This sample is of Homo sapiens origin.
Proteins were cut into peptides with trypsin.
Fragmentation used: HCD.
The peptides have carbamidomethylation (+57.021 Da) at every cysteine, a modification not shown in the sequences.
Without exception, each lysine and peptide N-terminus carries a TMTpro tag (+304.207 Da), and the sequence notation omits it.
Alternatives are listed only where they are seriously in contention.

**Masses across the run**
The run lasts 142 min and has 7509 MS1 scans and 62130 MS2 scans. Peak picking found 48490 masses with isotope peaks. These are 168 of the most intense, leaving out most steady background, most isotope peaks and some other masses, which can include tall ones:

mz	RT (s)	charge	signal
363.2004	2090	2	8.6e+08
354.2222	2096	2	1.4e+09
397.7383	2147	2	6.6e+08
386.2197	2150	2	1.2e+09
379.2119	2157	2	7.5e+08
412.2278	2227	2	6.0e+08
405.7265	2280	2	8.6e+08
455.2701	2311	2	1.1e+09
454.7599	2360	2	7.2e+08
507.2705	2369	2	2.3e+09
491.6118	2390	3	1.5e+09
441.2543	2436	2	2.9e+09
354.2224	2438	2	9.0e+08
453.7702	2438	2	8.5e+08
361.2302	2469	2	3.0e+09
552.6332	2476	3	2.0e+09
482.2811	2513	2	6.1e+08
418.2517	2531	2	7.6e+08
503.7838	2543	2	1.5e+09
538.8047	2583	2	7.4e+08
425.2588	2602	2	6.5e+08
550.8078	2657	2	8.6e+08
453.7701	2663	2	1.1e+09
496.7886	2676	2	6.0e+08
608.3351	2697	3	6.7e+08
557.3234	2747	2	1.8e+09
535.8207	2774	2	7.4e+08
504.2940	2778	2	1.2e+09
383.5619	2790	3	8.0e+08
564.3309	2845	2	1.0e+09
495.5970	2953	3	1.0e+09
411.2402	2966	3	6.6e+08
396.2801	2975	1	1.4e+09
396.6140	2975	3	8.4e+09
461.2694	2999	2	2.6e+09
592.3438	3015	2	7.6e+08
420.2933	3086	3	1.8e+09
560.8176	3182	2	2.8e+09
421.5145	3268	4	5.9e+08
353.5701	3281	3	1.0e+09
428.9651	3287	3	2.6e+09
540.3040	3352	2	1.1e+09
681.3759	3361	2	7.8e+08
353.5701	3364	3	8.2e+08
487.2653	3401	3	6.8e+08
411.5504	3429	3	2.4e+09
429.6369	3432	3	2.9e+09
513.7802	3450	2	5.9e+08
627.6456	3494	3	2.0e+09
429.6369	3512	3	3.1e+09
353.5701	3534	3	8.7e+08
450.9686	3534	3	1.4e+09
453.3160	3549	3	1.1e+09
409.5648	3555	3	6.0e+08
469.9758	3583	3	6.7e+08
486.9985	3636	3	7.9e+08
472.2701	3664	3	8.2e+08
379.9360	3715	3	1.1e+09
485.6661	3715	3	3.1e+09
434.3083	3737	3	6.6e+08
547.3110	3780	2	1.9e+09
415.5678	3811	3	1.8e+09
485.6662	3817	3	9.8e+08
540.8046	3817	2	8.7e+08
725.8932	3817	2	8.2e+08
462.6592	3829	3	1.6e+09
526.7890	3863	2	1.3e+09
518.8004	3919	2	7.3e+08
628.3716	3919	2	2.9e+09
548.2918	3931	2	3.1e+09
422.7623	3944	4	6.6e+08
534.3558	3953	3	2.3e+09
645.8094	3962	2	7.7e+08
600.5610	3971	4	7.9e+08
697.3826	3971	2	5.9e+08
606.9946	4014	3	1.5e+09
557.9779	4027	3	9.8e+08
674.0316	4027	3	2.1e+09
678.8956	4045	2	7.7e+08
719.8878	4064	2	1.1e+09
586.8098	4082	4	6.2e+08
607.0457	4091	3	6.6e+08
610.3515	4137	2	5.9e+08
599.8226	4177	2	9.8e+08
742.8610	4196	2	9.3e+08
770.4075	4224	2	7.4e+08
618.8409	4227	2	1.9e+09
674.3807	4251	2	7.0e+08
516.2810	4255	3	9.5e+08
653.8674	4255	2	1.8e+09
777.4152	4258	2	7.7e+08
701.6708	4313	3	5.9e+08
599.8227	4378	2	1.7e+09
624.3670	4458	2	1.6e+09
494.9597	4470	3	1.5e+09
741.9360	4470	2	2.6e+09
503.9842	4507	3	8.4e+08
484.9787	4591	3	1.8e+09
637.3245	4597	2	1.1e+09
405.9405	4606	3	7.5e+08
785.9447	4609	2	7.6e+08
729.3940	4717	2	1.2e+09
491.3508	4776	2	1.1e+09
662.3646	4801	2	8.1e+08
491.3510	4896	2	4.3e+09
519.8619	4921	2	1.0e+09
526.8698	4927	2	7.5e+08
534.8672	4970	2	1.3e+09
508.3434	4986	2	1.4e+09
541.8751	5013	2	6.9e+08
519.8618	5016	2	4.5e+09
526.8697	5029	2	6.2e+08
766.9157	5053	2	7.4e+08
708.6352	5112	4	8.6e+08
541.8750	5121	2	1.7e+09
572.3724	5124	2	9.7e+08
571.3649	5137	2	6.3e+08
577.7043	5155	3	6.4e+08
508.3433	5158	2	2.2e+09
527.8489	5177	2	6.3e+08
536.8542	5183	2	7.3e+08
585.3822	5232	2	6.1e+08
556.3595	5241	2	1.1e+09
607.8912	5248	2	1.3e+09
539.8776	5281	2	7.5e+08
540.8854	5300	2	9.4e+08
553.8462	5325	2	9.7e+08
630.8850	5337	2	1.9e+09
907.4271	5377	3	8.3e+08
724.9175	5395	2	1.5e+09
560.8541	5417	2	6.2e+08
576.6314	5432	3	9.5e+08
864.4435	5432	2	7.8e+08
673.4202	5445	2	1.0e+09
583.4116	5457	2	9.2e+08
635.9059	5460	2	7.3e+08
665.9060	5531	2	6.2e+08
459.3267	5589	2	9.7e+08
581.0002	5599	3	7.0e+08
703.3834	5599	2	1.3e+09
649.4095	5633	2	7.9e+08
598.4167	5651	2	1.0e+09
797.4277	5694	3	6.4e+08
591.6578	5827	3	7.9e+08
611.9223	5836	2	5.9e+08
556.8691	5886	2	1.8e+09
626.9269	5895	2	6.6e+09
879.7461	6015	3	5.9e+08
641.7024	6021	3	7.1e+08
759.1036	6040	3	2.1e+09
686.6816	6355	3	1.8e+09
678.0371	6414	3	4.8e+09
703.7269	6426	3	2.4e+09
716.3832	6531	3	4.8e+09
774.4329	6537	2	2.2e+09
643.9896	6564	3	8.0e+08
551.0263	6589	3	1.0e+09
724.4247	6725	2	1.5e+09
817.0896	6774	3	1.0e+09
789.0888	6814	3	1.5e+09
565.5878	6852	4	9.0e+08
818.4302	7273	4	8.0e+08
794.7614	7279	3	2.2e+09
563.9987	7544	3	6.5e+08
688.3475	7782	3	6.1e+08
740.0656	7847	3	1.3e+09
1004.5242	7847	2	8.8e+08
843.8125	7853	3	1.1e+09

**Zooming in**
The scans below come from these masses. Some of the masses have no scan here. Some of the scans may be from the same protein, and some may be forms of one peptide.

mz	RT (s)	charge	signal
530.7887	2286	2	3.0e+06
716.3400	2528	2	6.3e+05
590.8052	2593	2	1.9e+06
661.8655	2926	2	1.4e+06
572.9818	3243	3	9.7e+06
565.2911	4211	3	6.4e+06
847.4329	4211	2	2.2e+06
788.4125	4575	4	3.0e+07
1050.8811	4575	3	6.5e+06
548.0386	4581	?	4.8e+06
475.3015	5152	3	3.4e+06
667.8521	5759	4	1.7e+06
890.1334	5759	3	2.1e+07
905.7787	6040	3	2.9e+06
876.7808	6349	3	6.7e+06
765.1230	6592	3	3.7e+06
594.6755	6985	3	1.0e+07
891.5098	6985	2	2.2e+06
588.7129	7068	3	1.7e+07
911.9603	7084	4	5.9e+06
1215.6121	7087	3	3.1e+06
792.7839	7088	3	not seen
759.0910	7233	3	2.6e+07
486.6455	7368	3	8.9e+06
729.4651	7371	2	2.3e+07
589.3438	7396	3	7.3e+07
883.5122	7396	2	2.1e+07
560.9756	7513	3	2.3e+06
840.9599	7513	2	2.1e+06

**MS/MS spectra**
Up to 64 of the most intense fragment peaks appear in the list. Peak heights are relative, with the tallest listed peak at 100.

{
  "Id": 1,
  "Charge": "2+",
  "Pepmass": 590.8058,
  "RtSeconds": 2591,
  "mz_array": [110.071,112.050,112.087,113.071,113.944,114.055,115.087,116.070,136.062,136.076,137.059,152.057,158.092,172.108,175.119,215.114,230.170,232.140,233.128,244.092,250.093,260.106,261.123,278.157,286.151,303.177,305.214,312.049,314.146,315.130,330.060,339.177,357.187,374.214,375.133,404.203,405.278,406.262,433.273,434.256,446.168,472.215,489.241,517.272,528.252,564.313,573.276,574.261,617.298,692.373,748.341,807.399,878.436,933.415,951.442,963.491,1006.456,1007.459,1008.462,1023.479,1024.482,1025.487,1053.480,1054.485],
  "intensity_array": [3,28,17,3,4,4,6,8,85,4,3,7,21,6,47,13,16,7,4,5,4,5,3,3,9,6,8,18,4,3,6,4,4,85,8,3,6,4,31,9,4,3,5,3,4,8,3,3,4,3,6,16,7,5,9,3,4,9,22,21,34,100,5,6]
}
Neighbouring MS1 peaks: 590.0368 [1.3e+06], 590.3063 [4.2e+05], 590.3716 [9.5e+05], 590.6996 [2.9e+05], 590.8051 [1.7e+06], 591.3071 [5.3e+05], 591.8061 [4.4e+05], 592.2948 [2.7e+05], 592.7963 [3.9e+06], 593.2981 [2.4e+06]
What each peak is: imm(R-NH3) = 112.09; y1-NH3 = 158.09; y1 = 175.12; y2-NH3 = 215.11; y2 = 232.14; y3-NH3 = 286.15; y3 = 303.18; whole tag = 305.21; QDA internal = 315.13; y4-NH3 = 357.19; y4 = 374.21; MQD internal = 375.13; a1 = 405.28; b1 = 433.27; MQDA internal = 446.17; y5-NH3 = 472.22; y5 = 489.24; b2 = 564.31; y6 = 617.30; b3 = 692.37; y7 = 748.34; b4 = 807.40; b5 = 878.44
Shortlist: {"QMQDAAGR": 0.99}

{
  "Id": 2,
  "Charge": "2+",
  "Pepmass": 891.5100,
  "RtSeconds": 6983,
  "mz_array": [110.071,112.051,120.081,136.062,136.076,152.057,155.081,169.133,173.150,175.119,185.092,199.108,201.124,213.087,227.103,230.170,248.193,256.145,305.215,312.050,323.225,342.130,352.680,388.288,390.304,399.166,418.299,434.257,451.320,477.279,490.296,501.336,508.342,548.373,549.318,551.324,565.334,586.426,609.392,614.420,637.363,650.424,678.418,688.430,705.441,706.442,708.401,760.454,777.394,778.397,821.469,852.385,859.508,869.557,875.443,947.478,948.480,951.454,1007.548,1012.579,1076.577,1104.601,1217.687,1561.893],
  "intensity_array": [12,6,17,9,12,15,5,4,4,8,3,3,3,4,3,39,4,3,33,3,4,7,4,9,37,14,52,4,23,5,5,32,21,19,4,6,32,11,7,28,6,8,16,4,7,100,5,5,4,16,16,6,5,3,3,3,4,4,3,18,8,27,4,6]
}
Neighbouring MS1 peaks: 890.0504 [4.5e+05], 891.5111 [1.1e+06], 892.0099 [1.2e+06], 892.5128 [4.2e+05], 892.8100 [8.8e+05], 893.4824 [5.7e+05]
What each peak is: DP-CO internal = 185.09; PT internal = 199.11; DP internal = 213.09; whole tag = 305.22; a1 = 390.30; PWD internal = 399.17; b1 = 418.30; y1 = 451.32; b2-CH4SO = 501.34; y2 = 508.34; b2 = 565.33; y3 = 609.39; b3-CH4SO = 614.42; a3 = 650.42; b3 = 678.42; y4-H2O = 688.43; y4 = 706.44; y5 = 821.47; parent-CH4SO^2 = 859.51; y6 = 1007.55; b6-CH4SO = 1012.58; b6 = 1076.58; y7 = 1104.60; y8 = 1217.69
Shortlist: {"IM(ox)LPWDPTGK": 0.99}

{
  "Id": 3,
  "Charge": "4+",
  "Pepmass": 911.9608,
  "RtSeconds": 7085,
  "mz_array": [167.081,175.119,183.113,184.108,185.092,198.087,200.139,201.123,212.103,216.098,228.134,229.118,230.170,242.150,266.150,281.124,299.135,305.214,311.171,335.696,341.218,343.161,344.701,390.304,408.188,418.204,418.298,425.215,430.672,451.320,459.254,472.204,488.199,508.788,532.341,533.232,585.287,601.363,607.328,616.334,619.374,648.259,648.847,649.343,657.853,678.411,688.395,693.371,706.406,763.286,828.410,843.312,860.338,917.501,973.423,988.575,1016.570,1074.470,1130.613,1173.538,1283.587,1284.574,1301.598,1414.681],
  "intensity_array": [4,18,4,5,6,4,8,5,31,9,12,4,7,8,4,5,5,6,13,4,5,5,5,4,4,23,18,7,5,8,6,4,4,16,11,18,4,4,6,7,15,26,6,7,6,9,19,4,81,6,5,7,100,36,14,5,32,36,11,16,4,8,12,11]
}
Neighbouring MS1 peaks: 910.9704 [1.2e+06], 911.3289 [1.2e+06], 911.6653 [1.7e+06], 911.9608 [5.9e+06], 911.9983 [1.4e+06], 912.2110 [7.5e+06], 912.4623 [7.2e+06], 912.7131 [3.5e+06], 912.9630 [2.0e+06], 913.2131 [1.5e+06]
What each peak is: SP-H2O internal = 167.08; y1 = 175.12; VT-H2O internal = 183.11; PN-CO internal = 184.11; SP internal = 185.09; NT-H2O internal = 198.09; LN-CO internal = 200.14; VT internal = 201.12; PN internal = 212.10; NT internal = 216.10; LN internal = 228.13; VE internal = 229.12; IQ internal = 242.15; SPN-H2O internal = 281.12; SPN internal = 299.14; whole tag = 305.21; PNV internal = 311.17; LNI internal = 341.22; DLN internal = 343.16; a1 = 390.30; y3 = 418.20; b1 = 418.30; PNVN internal = 425.22; y7^2 = 430.67; EDLN internal = 472.20; b2 = 532.34; y4 = 533.23; b3-H2O = 601.36; b3 = 619.37; y5 = 648.26; a4 = 678.41; b4-H2O = 688.40; b4 = 706.41; y6 = 763.29; y7-NH3 = 843.31; y7 = 860.34; b6 = 917.50; y8 = 973.42; a7 = 988.58; b7 = 1016.57; y9 = 1074.47; b8 = 1130.61; y10 = 1173.54; y11-H2O = 1283.59; y11-NH3 = 1284.57; y11 = 1301.60; y12 = 1414.68
Shortlist: {"INSSPNVNTTASGVEDLNIIQVTIPDDDNER": 0.99}

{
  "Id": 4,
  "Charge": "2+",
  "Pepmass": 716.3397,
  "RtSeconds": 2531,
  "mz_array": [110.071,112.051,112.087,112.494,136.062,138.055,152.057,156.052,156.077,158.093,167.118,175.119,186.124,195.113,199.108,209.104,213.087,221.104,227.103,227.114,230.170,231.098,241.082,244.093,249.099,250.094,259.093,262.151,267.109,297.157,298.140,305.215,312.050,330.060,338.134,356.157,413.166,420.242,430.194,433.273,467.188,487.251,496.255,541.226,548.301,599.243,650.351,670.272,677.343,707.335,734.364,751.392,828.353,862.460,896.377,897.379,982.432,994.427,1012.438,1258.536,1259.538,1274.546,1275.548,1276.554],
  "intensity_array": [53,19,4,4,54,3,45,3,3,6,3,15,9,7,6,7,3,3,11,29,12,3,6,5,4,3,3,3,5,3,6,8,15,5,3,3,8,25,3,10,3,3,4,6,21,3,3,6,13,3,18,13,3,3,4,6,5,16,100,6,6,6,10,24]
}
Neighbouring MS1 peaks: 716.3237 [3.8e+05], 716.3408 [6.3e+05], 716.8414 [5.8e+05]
What each peak is: imm(R-NH3) = 112.09; y1-NH3 = 158.09; y1 = 175.12; y2 = 262.15; whole tag = 305.22; b1 = 420.24; parent-H2O^2 = 707.34; y8 = 828.35; y9-H2O = 897.38; y10-H2O = 994.43; y10 = 1012.44
Shortlist: {"DPSSSSSMSSR": 0.90}

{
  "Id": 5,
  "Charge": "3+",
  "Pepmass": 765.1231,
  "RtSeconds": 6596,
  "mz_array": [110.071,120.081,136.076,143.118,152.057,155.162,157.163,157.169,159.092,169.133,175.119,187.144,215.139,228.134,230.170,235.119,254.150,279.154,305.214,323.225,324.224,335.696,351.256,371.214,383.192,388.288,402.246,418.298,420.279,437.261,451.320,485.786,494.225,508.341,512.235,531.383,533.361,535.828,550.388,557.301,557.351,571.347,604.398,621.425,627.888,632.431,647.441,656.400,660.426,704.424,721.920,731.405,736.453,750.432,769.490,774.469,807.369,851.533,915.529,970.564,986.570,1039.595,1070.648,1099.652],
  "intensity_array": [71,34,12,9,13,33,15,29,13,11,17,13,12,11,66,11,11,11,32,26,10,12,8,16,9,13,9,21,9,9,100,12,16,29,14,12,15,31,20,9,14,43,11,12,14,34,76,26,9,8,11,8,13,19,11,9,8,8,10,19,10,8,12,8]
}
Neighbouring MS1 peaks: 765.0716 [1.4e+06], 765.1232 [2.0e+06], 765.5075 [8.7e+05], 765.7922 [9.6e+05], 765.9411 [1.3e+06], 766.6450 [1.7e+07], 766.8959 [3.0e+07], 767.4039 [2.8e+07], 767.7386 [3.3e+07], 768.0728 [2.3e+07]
What each peak is: imm(F) = 120.08; whole tag = 305.21; y3^2 = 324.22; y1 = 451.32; y2-NH3 = 533.36; b4^2 = 535.83; y2 = 550.39; b5^2 = 571.35; b6^2 = 627.89; y3 = 647.44; b7^2 = 656.40; b8^2 = 721.92; b9^2 = 750.43; y5 = 851.53; y7 = 1039.60; b4 = 1070.65
Shortlist: {"KFGEAIGMGFPVK": 0.99}

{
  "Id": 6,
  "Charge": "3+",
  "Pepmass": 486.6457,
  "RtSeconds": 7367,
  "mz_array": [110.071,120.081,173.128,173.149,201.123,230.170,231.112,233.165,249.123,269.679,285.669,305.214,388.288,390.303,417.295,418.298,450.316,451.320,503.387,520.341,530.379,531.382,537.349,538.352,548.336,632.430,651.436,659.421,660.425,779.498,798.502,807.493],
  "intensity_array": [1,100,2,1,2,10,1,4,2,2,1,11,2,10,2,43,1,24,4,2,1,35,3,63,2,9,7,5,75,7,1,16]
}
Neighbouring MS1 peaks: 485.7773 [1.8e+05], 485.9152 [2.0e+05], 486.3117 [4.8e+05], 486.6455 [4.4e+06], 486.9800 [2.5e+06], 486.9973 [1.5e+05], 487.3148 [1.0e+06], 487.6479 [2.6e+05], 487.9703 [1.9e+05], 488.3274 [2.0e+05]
What each peak is: imm(F) = 120.08; LS-CO internal = 173.13; LS internal = 201.12; y2^2 = 269.68; whole tag = 305.21; a1 = 390.30; b1 = 418.30; y1 = 451.32; a2 = 503.39; y2-H2O = 520.34; b2 = 531.38; y2 = 538.35; a3 = 632.43; y3 = 651.44; b3 = 660.43; a4 = 779.50; y4 = 798.50; b4 = 807.49
Shortlist: {"LIEFLSK": 0.99}

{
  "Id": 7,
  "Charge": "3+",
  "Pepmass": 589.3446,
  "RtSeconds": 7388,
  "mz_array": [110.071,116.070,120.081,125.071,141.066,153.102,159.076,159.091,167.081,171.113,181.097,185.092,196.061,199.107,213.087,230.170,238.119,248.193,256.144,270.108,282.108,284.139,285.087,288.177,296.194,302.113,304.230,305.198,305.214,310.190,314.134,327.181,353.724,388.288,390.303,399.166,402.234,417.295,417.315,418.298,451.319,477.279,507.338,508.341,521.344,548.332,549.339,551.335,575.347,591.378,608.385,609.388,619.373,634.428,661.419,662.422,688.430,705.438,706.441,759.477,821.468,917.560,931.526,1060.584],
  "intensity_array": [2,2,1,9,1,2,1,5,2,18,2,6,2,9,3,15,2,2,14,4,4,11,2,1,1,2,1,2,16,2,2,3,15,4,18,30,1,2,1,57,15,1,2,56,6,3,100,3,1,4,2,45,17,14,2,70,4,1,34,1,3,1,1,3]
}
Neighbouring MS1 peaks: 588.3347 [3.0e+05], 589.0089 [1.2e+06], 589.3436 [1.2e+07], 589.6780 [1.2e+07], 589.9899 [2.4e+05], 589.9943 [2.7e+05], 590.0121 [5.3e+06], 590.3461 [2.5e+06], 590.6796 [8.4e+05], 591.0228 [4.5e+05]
Compared with scan 2, this peptide measures about 15.99 Da lighter. The peaks in common include scan 2's b1, y1, y2, y3, y4 and y5. Shifted by that mass: scan 2's b2 to 549.34, b3 to 662.42, b6 to 1060.58.
What each peak is: TG-H2O internal = 141.07; TG internal = 159.08; imm(W) = 159.09; PT-CO internal = 171.11; PT-H2O internal = 181.10; DP-CO internal = 185.09; PT internal = 199.11; DP internal = 213.09; PW-CO internal = 256.14; PW internal = 284.14; y3-H2O^2 = 296.19; WD internal = 302.11; y3^2 = 305.20; whole tag = 305.21; DPT internal = 314.13; y4^2 = 353.72; a1 = 390.30; PWD internal = 399.17; y5-H2O^2 = 402.23; b1 = 418.30; y1 = 451.32; y2 = 508.34; a2 = 521.34; b2 = 549.34; y3-H2O = 591.38; y3 = 609.39; a3 = 634.43; b3 = 662.42; y4-H2O = 688.43; y4 = 706.44; b4 = 759.48; y5 = 821.47; b6 = 1060.58
Shortlist: {"IMLPWDPTGK": 0.99}

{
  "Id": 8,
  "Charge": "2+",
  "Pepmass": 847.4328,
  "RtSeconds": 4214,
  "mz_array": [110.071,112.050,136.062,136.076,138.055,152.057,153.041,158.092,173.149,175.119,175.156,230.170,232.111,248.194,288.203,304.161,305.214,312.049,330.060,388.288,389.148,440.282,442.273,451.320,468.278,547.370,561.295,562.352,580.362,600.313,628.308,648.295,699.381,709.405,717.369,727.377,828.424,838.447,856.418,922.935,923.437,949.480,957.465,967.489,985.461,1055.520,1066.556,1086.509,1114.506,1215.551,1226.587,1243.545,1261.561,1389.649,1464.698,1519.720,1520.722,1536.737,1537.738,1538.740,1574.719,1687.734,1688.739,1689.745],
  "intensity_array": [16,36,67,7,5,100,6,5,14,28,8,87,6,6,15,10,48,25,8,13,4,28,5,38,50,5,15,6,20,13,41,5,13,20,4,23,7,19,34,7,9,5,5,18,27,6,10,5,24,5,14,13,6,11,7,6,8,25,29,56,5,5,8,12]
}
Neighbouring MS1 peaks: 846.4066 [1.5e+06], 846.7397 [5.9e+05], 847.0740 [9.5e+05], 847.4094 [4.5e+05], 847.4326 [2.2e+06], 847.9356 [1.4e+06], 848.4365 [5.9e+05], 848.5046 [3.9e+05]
What each peak is: imm(Y) = 136.08; whole tag = 305.21; CVE internal = 389.15; a1 = 440.28; y1 = 451.32; b1 = 468.28; y2-H2O = 562.35; y2 = 580.36; a2 = 600.31; b2 = 628.31; a3 = 699.38; y3 = 709.41; b3 = 727.38; a4 = 828.42; y4 = 838.45; b4 = 856.42; y5-H2O = 949.48; a5 = 957.47; y5 = 967.49; b5 = 985.46; y6 = 1066.56; a6 = 1086.51; b6 = 1114.51; a7 = 1215.55; y7 = 1226.59; b7 = 1243.55
Shortlist: {"YCVEEEEK": 0.99}

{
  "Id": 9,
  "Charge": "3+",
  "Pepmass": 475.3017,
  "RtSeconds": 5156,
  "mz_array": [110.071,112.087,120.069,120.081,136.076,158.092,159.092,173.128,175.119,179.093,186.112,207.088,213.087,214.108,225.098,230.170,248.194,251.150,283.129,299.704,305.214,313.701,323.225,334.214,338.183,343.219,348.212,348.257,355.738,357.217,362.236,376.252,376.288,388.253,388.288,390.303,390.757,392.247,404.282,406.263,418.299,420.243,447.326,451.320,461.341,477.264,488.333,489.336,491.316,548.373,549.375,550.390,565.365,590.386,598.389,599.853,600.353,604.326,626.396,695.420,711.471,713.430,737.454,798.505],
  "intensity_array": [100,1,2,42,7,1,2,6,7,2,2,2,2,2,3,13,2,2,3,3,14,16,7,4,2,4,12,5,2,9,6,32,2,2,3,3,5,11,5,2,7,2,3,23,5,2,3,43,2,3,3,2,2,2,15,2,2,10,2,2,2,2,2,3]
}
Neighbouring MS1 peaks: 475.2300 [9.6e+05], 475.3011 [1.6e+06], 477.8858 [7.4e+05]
What each peak is: imm(H) = 110.07; imm(F) = 120.08; HS-H2O internal = 207.09; HS internal = 225.10; IH internal = 251.15; whole tag = 305.21; b3^2 = 313.70; IHS internal = 338.18; b4-H2O^2 = 348.21; a1 = 348.26; b4^2 = 357.22; b1 = 376.25; y1 = 451.32; a2 = 461.34; b2 = 489.34; y2 = 598.39; b3 = 626.40; b4-H2O = 695.42; y3 = 711.47; b4 = 713.43; y4 = 798.51
Shortlist: {"AIHSIFK": 0.99}

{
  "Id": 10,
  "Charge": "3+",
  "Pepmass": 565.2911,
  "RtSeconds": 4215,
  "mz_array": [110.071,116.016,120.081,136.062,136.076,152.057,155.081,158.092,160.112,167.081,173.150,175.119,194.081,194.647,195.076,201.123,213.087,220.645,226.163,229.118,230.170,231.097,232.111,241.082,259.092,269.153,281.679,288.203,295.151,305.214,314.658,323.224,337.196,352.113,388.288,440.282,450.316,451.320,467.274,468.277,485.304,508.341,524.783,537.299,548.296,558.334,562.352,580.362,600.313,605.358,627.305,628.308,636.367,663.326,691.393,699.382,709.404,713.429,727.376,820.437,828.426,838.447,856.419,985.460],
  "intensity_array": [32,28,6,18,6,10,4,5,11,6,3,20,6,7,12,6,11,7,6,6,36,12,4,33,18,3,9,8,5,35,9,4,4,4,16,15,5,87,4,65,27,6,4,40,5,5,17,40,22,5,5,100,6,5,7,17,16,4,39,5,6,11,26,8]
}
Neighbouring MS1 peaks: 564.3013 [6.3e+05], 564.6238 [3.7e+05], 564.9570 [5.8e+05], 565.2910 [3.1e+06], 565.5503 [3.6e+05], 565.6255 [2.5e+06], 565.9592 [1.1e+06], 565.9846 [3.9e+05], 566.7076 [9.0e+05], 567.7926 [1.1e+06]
The same neutral mass as scan 8, in a different charge state and at about the same time. Shared peaks include that scan's b2, b3, b4, b5, y1, y2, y3 and y4.
What each peak is: imm(Y) = 136.08; VE-CO internal = 201.12; y1^2 = 226.16; VE internal = 229.12; EE-CO internal = 231.10; EE-H2O internal = 241.08; EE internal = 259.09; y2-H2O^2 = 281.68; whole tag = 305.21; a1 = 440.28; y1 = 451.32; b1 = 468.28; y6-H2O^2 = 524.78; y2-H2O = 562.35; y2 = 580.36; a2 = 600.31; b2 = 628.31; y3-H2O = 691.39; a3 = 699.38; y3 = 709.40; b3 = 727.38; y4-H2O = 820.44; a4 = 828.43; y4 = 838.45; b4 = 856.42; b5 = 985.46
Shortlist: {"YCVEEEEK": 0.99}

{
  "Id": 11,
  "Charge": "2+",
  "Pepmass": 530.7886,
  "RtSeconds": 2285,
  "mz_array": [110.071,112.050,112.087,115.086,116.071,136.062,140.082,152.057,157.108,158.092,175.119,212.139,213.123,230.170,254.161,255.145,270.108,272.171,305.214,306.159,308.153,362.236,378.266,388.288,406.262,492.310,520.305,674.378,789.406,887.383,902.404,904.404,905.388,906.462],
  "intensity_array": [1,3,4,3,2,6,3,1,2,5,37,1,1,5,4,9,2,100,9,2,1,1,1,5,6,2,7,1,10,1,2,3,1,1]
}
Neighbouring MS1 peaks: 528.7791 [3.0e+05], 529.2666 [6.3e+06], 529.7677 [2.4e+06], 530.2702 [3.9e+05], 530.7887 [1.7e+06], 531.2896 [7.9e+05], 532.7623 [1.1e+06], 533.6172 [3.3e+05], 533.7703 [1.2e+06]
What each peak is: imm(R-NH3) = 112.09; y1-H2O = 157.11; y1-NH3 = 158.09; y1 = 175.12; y2-H2O = 254.16; y2-NH3 = 255.15; PGD internal = 270.11; y2 = 272.17; whole tag = 305.21; a1 = 378.27; b1 = 406.26; a2 = 492.31; b2 = 520.31; b4 = 674.38; b5 = 789.41
Shortlist: {"TNPGDPR": 0.98}

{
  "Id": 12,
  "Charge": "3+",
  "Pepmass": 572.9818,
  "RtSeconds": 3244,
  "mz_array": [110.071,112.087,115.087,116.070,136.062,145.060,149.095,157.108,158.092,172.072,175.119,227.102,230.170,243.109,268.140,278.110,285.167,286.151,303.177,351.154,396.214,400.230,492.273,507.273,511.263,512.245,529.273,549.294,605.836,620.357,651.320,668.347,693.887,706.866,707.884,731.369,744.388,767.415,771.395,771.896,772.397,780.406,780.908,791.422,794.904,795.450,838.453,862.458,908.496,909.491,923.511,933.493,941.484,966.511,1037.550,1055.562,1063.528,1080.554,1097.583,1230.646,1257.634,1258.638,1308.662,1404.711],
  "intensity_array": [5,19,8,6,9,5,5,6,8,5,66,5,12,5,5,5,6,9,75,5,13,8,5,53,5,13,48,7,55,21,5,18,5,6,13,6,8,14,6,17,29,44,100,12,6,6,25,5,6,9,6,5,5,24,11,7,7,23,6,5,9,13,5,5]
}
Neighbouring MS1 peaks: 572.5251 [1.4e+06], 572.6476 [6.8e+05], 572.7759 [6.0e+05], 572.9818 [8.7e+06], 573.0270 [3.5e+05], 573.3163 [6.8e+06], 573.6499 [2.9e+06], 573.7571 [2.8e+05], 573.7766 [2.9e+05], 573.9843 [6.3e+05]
What each peak is: imm(R-NH3) = 112.09; y1-H2O = 157.11; y1-NH3 = 158.09; NG internal = 172.07; y1 = 175.12; PE internal = 227.10; NGA internal = 243.11; y2-H2O = 285.17; y2-NH3 = 286.15; y2 = 303.18; y9^2 = 492.27; b2 = 507.27; y4-H2O = 511.26; y4-NH3 = 512.25; y4 = 529.27; y10^2 = 549.29; y11^2 = 605.84; b3 = 620.36; y5-NH3 = 668.35; b11^2 = 707.88; y6-NH3 = 767.42; b5 = 791.42; y7-NH3 = 838.45; b6 = 862.46; y8-NH3 = 909.49; b7 = 933.49; y9-NH3 = 966.51; y10-NH3 = 1080.55; y10 = 1097.58; y12-NH3 = 1308.66
Shortlist: {"SDINGAAVRPEQR": 0.99}

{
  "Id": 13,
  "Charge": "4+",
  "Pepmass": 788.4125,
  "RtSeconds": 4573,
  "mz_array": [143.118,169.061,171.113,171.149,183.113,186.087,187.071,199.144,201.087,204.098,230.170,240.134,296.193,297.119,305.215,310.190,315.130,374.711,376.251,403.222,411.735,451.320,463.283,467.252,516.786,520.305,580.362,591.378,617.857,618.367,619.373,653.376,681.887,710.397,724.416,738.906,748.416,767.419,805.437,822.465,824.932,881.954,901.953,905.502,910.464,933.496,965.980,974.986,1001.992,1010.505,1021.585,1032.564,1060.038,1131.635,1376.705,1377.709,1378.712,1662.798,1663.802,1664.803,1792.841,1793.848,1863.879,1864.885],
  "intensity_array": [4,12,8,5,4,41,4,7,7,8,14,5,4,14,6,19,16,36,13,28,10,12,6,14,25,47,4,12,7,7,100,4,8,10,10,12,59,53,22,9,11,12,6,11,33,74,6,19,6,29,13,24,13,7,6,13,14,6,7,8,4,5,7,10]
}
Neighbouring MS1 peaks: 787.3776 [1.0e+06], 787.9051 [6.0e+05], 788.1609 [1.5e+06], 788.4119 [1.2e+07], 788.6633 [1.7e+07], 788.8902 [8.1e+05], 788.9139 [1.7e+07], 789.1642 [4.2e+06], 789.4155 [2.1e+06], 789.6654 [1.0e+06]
What each peak is: VA-CO internal = 143.12; EG-H2O internal = 169.06; VA internal = 171.11; VV-CO internal = 171.15; GQ internal = 186.09; EG internal = 187.07; VV internal = 199.14; AE internal = 201.09; EGQ-H2O internal = 297.12; whole tag = 305.22; EGQ internal = 315.13; b1 = 376.25; y1 = 451.32; b2 = 463.28; b3 = 520.31; y2 = 580.36; a4 = 591.38; y9^2 = 617.86; b4 = 619.37; y10^2 = 653.38; y11^2 = 681.89; y12^2 = 710.40; y4 = 724.42; y13^2 = 738.91; b5 = 748.42; y14^2 = 767.42; b6 = 805.44; y15^2 = 824.93; y16^2 = 881.95; y17-NH3^2 = 901.95; a7 = 905.50; y17^2 = 910.46; b7 = 933.50; y18-H2O^2 = 965.98; y18^2 = 974.99; y19-NH3^2 = 1001.99; y19^2 = 1010.51; y7 = 1021.59; b8 = 1032.56; y20^2 = 1060.04; b9 = 1131.64
Shortlist: {"ASGVEGQVVAEGNDGGGGAGRPSLGSEK": 0.99}

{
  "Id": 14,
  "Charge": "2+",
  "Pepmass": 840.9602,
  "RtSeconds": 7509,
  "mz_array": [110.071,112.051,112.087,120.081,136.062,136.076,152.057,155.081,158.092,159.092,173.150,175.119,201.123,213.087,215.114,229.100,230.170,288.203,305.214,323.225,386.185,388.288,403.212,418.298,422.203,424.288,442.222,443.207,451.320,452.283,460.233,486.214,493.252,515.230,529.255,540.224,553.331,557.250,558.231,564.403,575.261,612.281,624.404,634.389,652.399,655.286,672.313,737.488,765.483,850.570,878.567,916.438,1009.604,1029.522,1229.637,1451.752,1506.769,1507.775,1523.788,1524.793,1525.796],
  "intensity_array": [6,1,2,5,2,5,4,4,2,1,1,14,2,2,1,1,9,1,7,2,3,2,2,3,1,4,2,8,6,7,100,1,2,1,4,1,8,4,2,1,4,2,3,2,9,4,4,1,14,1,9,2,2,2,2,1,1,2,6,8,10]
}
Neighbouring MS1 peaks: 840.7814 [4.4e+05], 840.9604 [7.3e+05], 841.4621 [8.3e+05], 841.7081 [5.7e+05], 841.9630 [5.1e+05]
What each peak is: imm(R-NH3) = 112.09; imm(F) = 120.08; GP internal = 155.08; y1-NH3 = 158.09; y1 = 175.12; TV internal = 201.12; PN(deam) internal = 213.09; MP internal = 229.10; whole tag = 305.21; y3-NH3 = 386.19; y3 = 403.21; a1 = 424.29; y4-H2O = 442.22; y4-NH3 = 443.21; b1 = 452.28; y4 = 460.23; b2 = 553.33; y5-NH3 = 558.23; y5 = 575.26; a3 = 624.40; b3-H2O = 634.39; b3 = 652.40; y6-NH3 = 655.29; y6 = 672.31; a4 = 737.49; b4 = 765.48; a5 = 850.57; b5 = 878.57; y8 = 916.44; b6 = 1009.60; y9 = 1029.52; y11 = 1229.64
Shortlist: {"FTVLLMPN(deam)GPMR": 0.99}

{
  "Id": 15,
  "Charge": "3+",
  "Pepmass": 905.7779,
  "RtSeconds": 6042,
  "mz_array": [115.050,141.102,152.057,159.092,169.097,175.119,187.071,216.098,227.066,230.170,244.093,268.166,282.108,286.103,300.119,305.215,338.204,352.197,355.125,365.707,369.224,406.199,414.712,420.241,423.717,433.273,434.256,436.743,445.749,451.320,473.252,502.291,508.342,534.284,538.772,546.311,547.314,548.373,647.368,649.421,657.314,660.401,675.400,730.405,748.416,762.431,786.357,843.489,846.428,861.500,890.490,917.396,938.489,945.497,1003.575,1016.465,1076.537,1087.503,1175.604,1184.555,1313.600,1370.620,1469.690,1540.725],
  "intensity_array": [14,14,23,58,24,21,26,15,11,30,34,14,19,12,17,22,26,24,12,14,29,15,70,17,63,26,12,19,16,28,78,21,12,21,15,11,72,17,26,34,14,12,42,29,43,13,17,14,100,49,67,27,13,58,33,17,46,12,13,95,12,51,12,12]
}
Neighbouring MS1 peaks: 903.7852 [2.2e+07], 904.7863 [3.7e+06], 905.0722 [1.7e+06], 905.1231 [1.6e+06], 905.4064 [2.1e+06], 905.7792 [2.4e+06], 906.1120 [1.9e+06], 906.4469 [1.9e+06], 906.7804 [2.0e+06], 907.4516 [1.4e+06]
What each peak is: y1 = 175.12; PAV internal = 268.17; PSD-H2O internal = 282.11; PSD internal = 300.12; whole tag = 305.22; y3-NH3 = 352.20; y3 = 369.22; b1 = 433.27; b2 = 547.31; y5 = 657.31; y6 = 786.36; b5 = 846.43; y7 = 917.40; b6 = 945.50; y8 = 1016.47; b7 = 1076.54; y9 = 1087.50; b8 = 1175.60; y10 = 1184.56; y11 = 1313.60; y12 = 1370.62; y13 = 1469.69; y14 = 1540.73
Shortlist: {"QNPSDVMVAVGEPAVMECQPPR": 0.99}

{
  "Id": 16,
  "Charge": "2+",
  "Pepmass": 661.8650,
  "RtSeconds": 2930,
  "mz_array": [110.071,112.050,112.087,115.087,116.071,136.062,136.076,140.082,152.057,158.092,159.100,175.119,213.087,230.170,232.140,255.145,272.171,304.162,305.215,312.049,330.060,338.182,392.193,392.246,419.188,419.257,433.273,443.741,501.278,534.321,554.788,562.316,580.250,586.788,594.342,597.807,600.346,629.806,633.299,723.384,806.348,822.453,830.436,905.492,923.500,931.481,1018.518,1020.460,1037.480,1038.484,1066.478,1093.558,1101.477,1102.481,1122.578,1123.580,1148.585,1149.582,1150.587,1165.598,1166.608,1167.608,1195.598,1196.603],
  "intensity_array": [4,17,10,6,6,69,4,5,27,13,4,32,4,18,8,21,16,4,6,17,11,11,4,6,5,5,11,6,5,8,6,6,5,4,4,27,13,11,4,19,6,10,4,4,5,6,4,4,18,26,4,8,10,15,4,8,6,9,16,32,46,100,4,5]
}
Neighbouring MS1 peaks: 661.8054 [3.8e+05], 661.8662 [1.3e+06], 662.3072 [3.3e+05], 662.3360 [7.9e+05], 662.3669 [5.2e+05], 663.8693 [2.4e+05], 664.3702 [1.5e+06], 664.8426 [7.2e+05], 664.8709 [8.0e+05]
What each peak is: imm(R-NH3) = 112.09; y1-NH3 = 158.09; y1 = 175.12; y2-NH3 = 255.15; y2 = 272.17; whole tag = 305.22; b1 = 392.25; y4 = 501.28; b3 = 594.34; y5 = 600.35; b4 = 723.38; b5 = 822.45; y7 = 830.44; b6-H2O = 905.49; b6 = 923.50; y8 = 931.48
Shortlist: {"STTEVTQPR": 0.99}

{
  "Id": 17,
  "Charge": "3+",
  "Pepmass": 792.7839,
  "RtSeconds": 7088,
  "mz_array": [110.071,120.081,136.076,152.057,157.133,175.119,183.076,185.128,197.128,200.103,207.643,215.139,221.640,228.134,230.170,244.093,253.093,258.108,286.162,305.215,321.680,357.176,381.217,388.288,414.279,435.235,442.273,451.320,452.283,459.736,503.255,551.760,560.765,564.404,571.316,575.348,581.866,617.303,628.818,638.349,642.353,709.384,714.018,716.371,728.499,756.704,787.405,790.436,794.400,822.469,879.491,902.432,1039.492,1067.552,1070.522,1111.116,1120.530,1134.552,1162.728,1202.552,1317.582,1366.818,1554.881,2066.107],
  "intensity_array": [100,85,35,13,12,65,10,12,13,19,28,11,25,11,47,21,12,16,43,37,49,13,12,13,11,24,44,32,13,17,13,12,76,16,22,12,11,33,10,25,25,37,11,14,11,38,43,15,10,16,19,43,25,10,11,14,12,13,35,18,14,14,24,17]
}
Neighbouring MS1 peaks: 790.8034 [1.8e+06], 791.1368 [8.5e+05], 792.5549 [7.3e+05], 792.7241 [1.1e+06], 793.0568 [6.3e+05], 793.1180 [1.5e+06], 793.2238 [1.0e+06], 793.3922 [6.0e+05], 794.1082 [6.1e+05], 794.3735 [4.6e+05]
What each peak is: imm(F) = 120.08; imm(Y) = 136.08; y1 = 175.12; GEA internal = 258.11; whole tag = 305.22; y3 = 435.24; b1 = 452.28; y7^2 = 581.87; b3 = 638.35; b4 = 709.38; PVKV internal = 728.50; b5 = 822.47; b6 = 879.49; b8 = 1067.55; y7 = 1162.73; y9 = 1366.82; y11 = 1554.88
Shortlist: {"FGEAIGMGFPVKVPYR": 0.99}

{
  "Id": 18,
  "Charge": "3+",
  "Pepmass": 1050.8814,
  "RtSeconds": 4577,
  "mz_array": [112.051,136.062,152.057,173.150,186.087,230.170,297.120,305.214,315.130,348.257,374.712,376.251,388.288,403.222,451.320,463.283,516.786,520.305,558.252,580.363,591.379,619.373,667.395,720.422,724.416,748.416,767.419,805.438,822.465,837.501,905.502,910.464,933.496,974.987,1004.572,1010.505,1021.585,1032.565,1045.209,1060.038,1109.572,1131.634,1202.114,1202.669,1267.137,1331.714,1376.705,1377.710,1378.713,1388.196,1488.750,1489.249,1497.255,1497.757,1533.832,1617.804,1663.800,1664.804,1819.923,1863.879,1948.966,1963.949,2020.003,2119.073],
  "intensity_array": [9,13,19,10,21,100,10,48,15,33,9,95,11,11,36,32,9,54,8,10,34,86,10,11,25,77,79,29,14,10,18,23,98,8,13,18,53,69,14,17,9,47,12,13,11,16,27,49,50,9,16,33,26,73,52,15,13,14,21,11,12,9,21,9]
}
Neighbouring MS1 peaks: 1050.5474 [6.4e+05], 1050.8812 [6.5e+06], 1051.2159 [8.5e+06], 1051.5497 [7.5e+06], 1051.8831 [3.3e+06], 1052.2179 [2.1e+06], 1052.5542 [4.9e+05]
The same neutral mass as scan 13, in a different charge state and at about the same time. Recurring here: that scan's y2, y4, y7, y14^2, y17^2, y18^2, y19^2 and y20^2.
What each peak is: GQ internal = 186.09; EGQ-H2O internal = 297.12; whole tag = 305.21; EGQ internal = 315.13; a1 = 348.26; b1 = 376.25; y1 = 451.32; b2 = 463.28; b3 = 520.31; y2 = 580.36; a4 = 591.38; b4 = 619.37; y3 = 667.40; a5 = 720.42; y4 = 724.42; b5 = 748.42; y14^2 = 767.42; b6 = 805.44; y5 = 837.50; a7 = 905.50; y17^2 = 910.46; b7 = 933.50; y18^2 = 974.99; a8 = 1004.57; y19^2 = 1010.51; y7 = 1021.59; b8 = 1032.57; parent-NH3^3 = 1045.21; y20^2 = 1060.04; y21^2 = 1109.57; b9 = 1131.63; y23^2 = 1202.11; b10 = 1202.67; b11 = 1331.71; y27^2 = 1388.20; y14 = 1533.83; b14 = 1617.80; y17 = 1819.92; y18 = 1948.97; y19 = 2020.00; y20 = 2119.07
Shortlist: {"ASGVEGQVVAEGNDGGGGAGRPSLGSEK": 0.99}

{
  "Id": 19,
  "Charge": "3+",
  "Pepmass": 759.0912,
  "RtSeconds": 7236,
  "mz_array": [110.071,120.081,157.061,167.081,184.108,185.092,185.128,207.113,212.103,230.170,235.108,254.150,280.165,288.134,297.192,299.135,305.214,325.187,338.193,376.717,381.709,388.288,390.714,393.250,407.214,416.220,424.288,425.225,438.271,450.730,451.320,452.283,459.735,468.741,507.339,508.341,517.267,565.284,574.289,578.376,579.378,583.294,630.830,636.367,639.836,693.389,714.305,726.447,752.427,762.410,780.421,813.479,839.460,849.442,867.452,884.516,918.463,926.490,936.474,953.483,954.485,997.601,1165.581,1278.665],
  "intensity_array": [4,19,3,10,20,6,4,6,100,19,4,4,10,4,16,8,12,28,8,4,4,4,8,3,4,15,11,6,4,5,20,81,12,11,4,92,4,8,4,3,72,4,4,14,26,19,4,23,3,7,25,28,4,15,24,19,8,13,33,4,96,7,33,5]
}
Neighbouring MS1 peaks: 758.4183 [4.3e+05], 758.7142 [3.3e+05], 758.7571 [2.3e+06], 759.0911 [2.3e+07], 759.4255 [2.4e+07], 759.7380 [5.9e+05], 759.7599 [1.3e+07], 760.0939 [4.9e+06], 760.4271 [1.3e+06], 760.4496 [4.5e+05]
What each peak is: imm(F) = 120.08; PS-H2O internal = 167.08; PN-CO internal = 184.11; PS internal = 185.09; LA internal = 185.13; SF-CO internal = 207.11; PN internal = 212.10; SF internal = 235.11; SPN internal = 299.14; whole tag = 305.21; PNI internal = 325.19; a1 = 424.29; PNIL internal = 438.27; y1 = 451.32; b1 = 452.28; y2 = 508.34; y3 = 579.38; b3 = 636.37; b4 = 693.39; y4 = 726.45; a5 = 752.43; b5-H2O = 762.41; b5 = 780.42; y5 = 813.48; a6 = 839.46; b6-H2O = 849.44; b6 = 867.45; y6 = 884.52; a7 = 926.49; b7-H2O = 936.47; b7 = 954.49; y7 = 997.60; b9 = 1165.58; b10 = 1278.67
Shortlist: {"FPSGSSSPNILASFAGK": 0.99}

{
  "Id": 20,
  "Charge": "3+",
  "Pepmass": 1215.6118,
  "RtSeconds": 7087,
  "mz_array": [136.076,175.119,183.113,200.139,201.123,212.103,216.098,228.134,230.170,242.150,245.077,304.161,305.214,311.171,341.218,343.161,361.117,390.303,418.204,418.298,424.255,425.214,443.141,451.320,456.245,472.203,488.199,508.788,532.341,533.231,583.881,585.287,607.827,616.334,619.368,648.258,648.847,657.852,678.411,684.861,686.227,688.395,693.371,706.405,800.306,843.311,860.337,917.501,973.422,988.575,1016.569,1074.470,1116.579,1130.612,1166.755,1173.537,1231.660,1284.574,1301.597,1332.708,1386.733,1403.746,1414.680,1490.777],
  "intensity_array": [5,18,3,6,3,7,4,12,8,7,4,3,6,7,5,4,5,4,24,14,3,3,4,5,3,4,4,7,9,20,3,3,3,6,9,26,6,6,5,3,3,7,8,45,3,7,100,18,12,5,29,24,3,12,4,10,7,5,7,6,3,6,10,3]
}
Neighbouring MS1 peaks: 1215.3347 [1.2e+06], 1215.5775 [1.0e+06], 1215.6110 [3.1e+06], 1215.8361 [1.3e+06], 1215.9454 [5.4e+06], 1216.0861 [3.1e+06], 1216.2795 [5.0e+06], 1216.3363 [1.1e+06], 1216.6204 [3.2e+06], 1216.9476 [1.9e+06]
Same neutral mass as scan 3, at another charge and at about the same time. Recurring here: scan 3's y4, y5, y7, y8, y9, y10, y11 and y12.
What each peak is: y1 = 175.12; VT-H2O internal = 183.11; LN-CO internal = 200.14; VT internal = 201.12; PN internal = 212.10; NT internal = 216.10; LN internal = 228.13; IQ internal = 242.15; ED internal = 245.08; y2 = 304.16; whole tag = 305.21; PNV internal = 311.17; LNI internal = 341.22; DLN internal = 343.16; a1 = 390.30; y3 = 418.20; b1 = 418.30; PNVN internal = 425.21; PDDD internal = 443.14; DLNI internal = 456.25; EDLN internal = 472.20; b2 = 532.34; y4 = 533.23; b3 = 619.37; y5 = 648.26; a4 = 678.41; PDDDNE internal = 686.23; b4-H2O = 688.40; b4 = 706.41; y7-NH3 = 843.31; y7 = 860.34; b6 = 917.50; y8 = 973.42; a7 = 988.58; b7 = 1016.57; y9 = 1074.47; b8 = 1130.61; y10 = 1173.54; b9 = 1231.66; y11-NH3 = 1284.57; y11 = 1301.60; b10 = 1332.71; b11 = 1403.75; y12 = 1414.68; b12 = 1490.78
Shortlist: {"INSSPNVNTTASGVEDLNIIQVTIPDDDNER": 0.99}

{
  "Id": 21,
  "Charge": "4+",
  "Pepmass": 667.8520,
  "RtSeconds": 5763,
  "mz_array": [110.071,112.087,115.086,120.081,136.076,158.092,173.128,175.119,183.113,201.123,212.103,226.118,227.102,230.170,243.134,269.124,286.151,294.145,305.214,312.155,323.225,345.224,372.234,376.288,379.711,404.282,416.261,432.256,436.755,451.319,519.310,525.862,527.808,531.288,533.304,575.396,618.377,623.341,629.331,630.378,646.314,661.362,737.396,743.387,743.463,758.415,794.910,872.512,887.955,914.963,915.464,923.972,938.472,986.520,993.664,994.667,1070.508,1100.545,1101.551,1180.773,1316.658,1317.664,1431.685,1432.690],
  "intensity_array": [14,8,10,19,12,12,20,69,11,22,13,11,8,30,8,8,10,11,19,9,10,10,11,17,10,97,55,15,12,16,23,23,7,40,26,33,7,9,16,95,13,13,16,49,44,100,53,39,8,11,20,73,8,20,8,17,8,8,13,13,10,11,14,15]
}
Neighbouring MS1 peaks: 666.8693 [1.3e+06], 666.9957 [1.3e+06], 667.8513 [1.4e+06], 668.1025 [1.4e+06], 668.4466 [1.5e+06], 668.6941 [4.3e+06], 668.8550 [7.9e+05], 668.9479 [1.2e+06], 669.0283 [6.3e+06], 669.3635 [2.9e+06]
What each peak is: imm(R-NH3) = 112.09; y1-NH3 = 158.09; y1 = 175.12; GPN internal = 269.12; whole tag = 305.21; y3 = 345.22; a1 = 376.29; y7^2 = 379.71; b1 = 404.28; y4 = 432.26; y5 = 533.30; b3 = 630.38; y6 = 661.36; b4 = 743.46; y7 = 758.42; b5 = 872.51; y10 = 1100.55
Shortlist: {"VPEIEVTVEGPNNNNPQTSAVR": 0.99}
Likely also present: VDVERDNLLDDLQR, 3+, precursor 668.69. Ions: y3 = 416.26; b2 = 519.31; y4 = 531.29; b3 = 618.38; y5 = 646.31; y8 = 986.52; y9 = 1101.55

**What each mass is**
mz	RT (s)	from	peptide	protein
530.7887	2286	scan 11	TNPGDPR	ROBO1
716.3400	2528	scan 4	DPSSSSSMSSR	ROBO1
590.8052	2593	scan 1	QMQDAAGR	ROBO1
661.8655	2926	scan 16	STTEVTQPR	GTF2I
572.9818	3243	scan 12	SDINGAAVRPEQR	CCDC80
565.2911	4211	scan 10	YCVEEEEK	GTF2I
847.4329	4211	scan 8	YCVEEEEK	GTF2I
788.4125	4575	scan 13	ASGVEGQVVAEGNDGGGGAGRPSLGSEK	CCDC80
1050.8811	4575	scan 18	ASGVEGQVVAEGNDGGGGAGRPSLGSEK	CCDC80
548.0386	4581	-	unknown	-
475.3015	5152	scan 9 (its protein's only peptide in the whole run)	AIHSIFK	STN1 (rests on one peptide)
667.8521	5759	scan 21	VPEIEVTVEGPNNNNPQTSAVR	GTF2I
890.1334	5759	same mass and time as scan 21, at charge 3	VPEIEVTVEGPNNNNPQTSAVR	GTF2I
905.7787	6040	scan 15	QNPSDVMVAVGEPAVMECQPPR	ROBO1
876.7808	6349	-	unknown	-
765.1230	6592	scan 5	KFGEAIGMGFPVK	GTF2I
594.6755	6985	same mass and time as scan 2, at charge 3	IM(ox)LPWDPTGK	RPS3
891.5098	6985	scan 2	IM(ox)LPWDPTGK	RPS3
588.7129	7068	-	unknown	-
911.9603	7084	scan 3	INSSPNVNTTASGVEDLNIIQVTIPDDDNER	GTF2I
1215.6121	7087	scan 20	INSSPNVNTTASGVEDLNIIQVTIPDDDNER	GTF2I
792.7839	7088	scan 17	FGEAIGMGFPVKVPYR	GTF2I
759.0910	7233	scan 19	FPSGSSSPNILASFAGK	CCDC80
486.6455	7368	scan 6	LIEFLSK	CAB39
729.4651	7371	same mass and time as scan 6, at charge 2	LIEFLSK	CAB39
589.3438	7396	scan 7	IMLPWDPTGK	RPS3
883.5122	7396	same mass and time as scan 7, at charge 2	IMLPWDPTGK	RPS3
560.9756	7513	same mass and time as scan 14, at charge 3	FTVLLMPN(deam)GPMR	PA2G4
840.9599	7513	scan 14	FTVLLMPN(deam)GPMR	PA2G4

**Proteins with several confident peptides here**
- Scans 1, 4, 11 and 15: 4 peptides of Roundabout homolog 1 (ROBO1, Q9Y6N7). These scans cover residues 174-195, 1422-1429, 1545-1551 and 1600-1610 of its 1651 residues.
- Scans 3, 5, 8, 10, 16, 17, 20 and 21: 6 peptides of General transcription factor II-I (GTF2I, P78347). These scans cover residues 79-86, 547-555, 681-702, 828-858 and 879-895 of its 998 residues.
- Scans 12, 13, 18 and 19: 3 peptides of Coiled-coil domain-containing protein 80 (CCDC80, Q76M96). These scans cover residues 95-107, 132-148 and 283-310 of its 950 residues.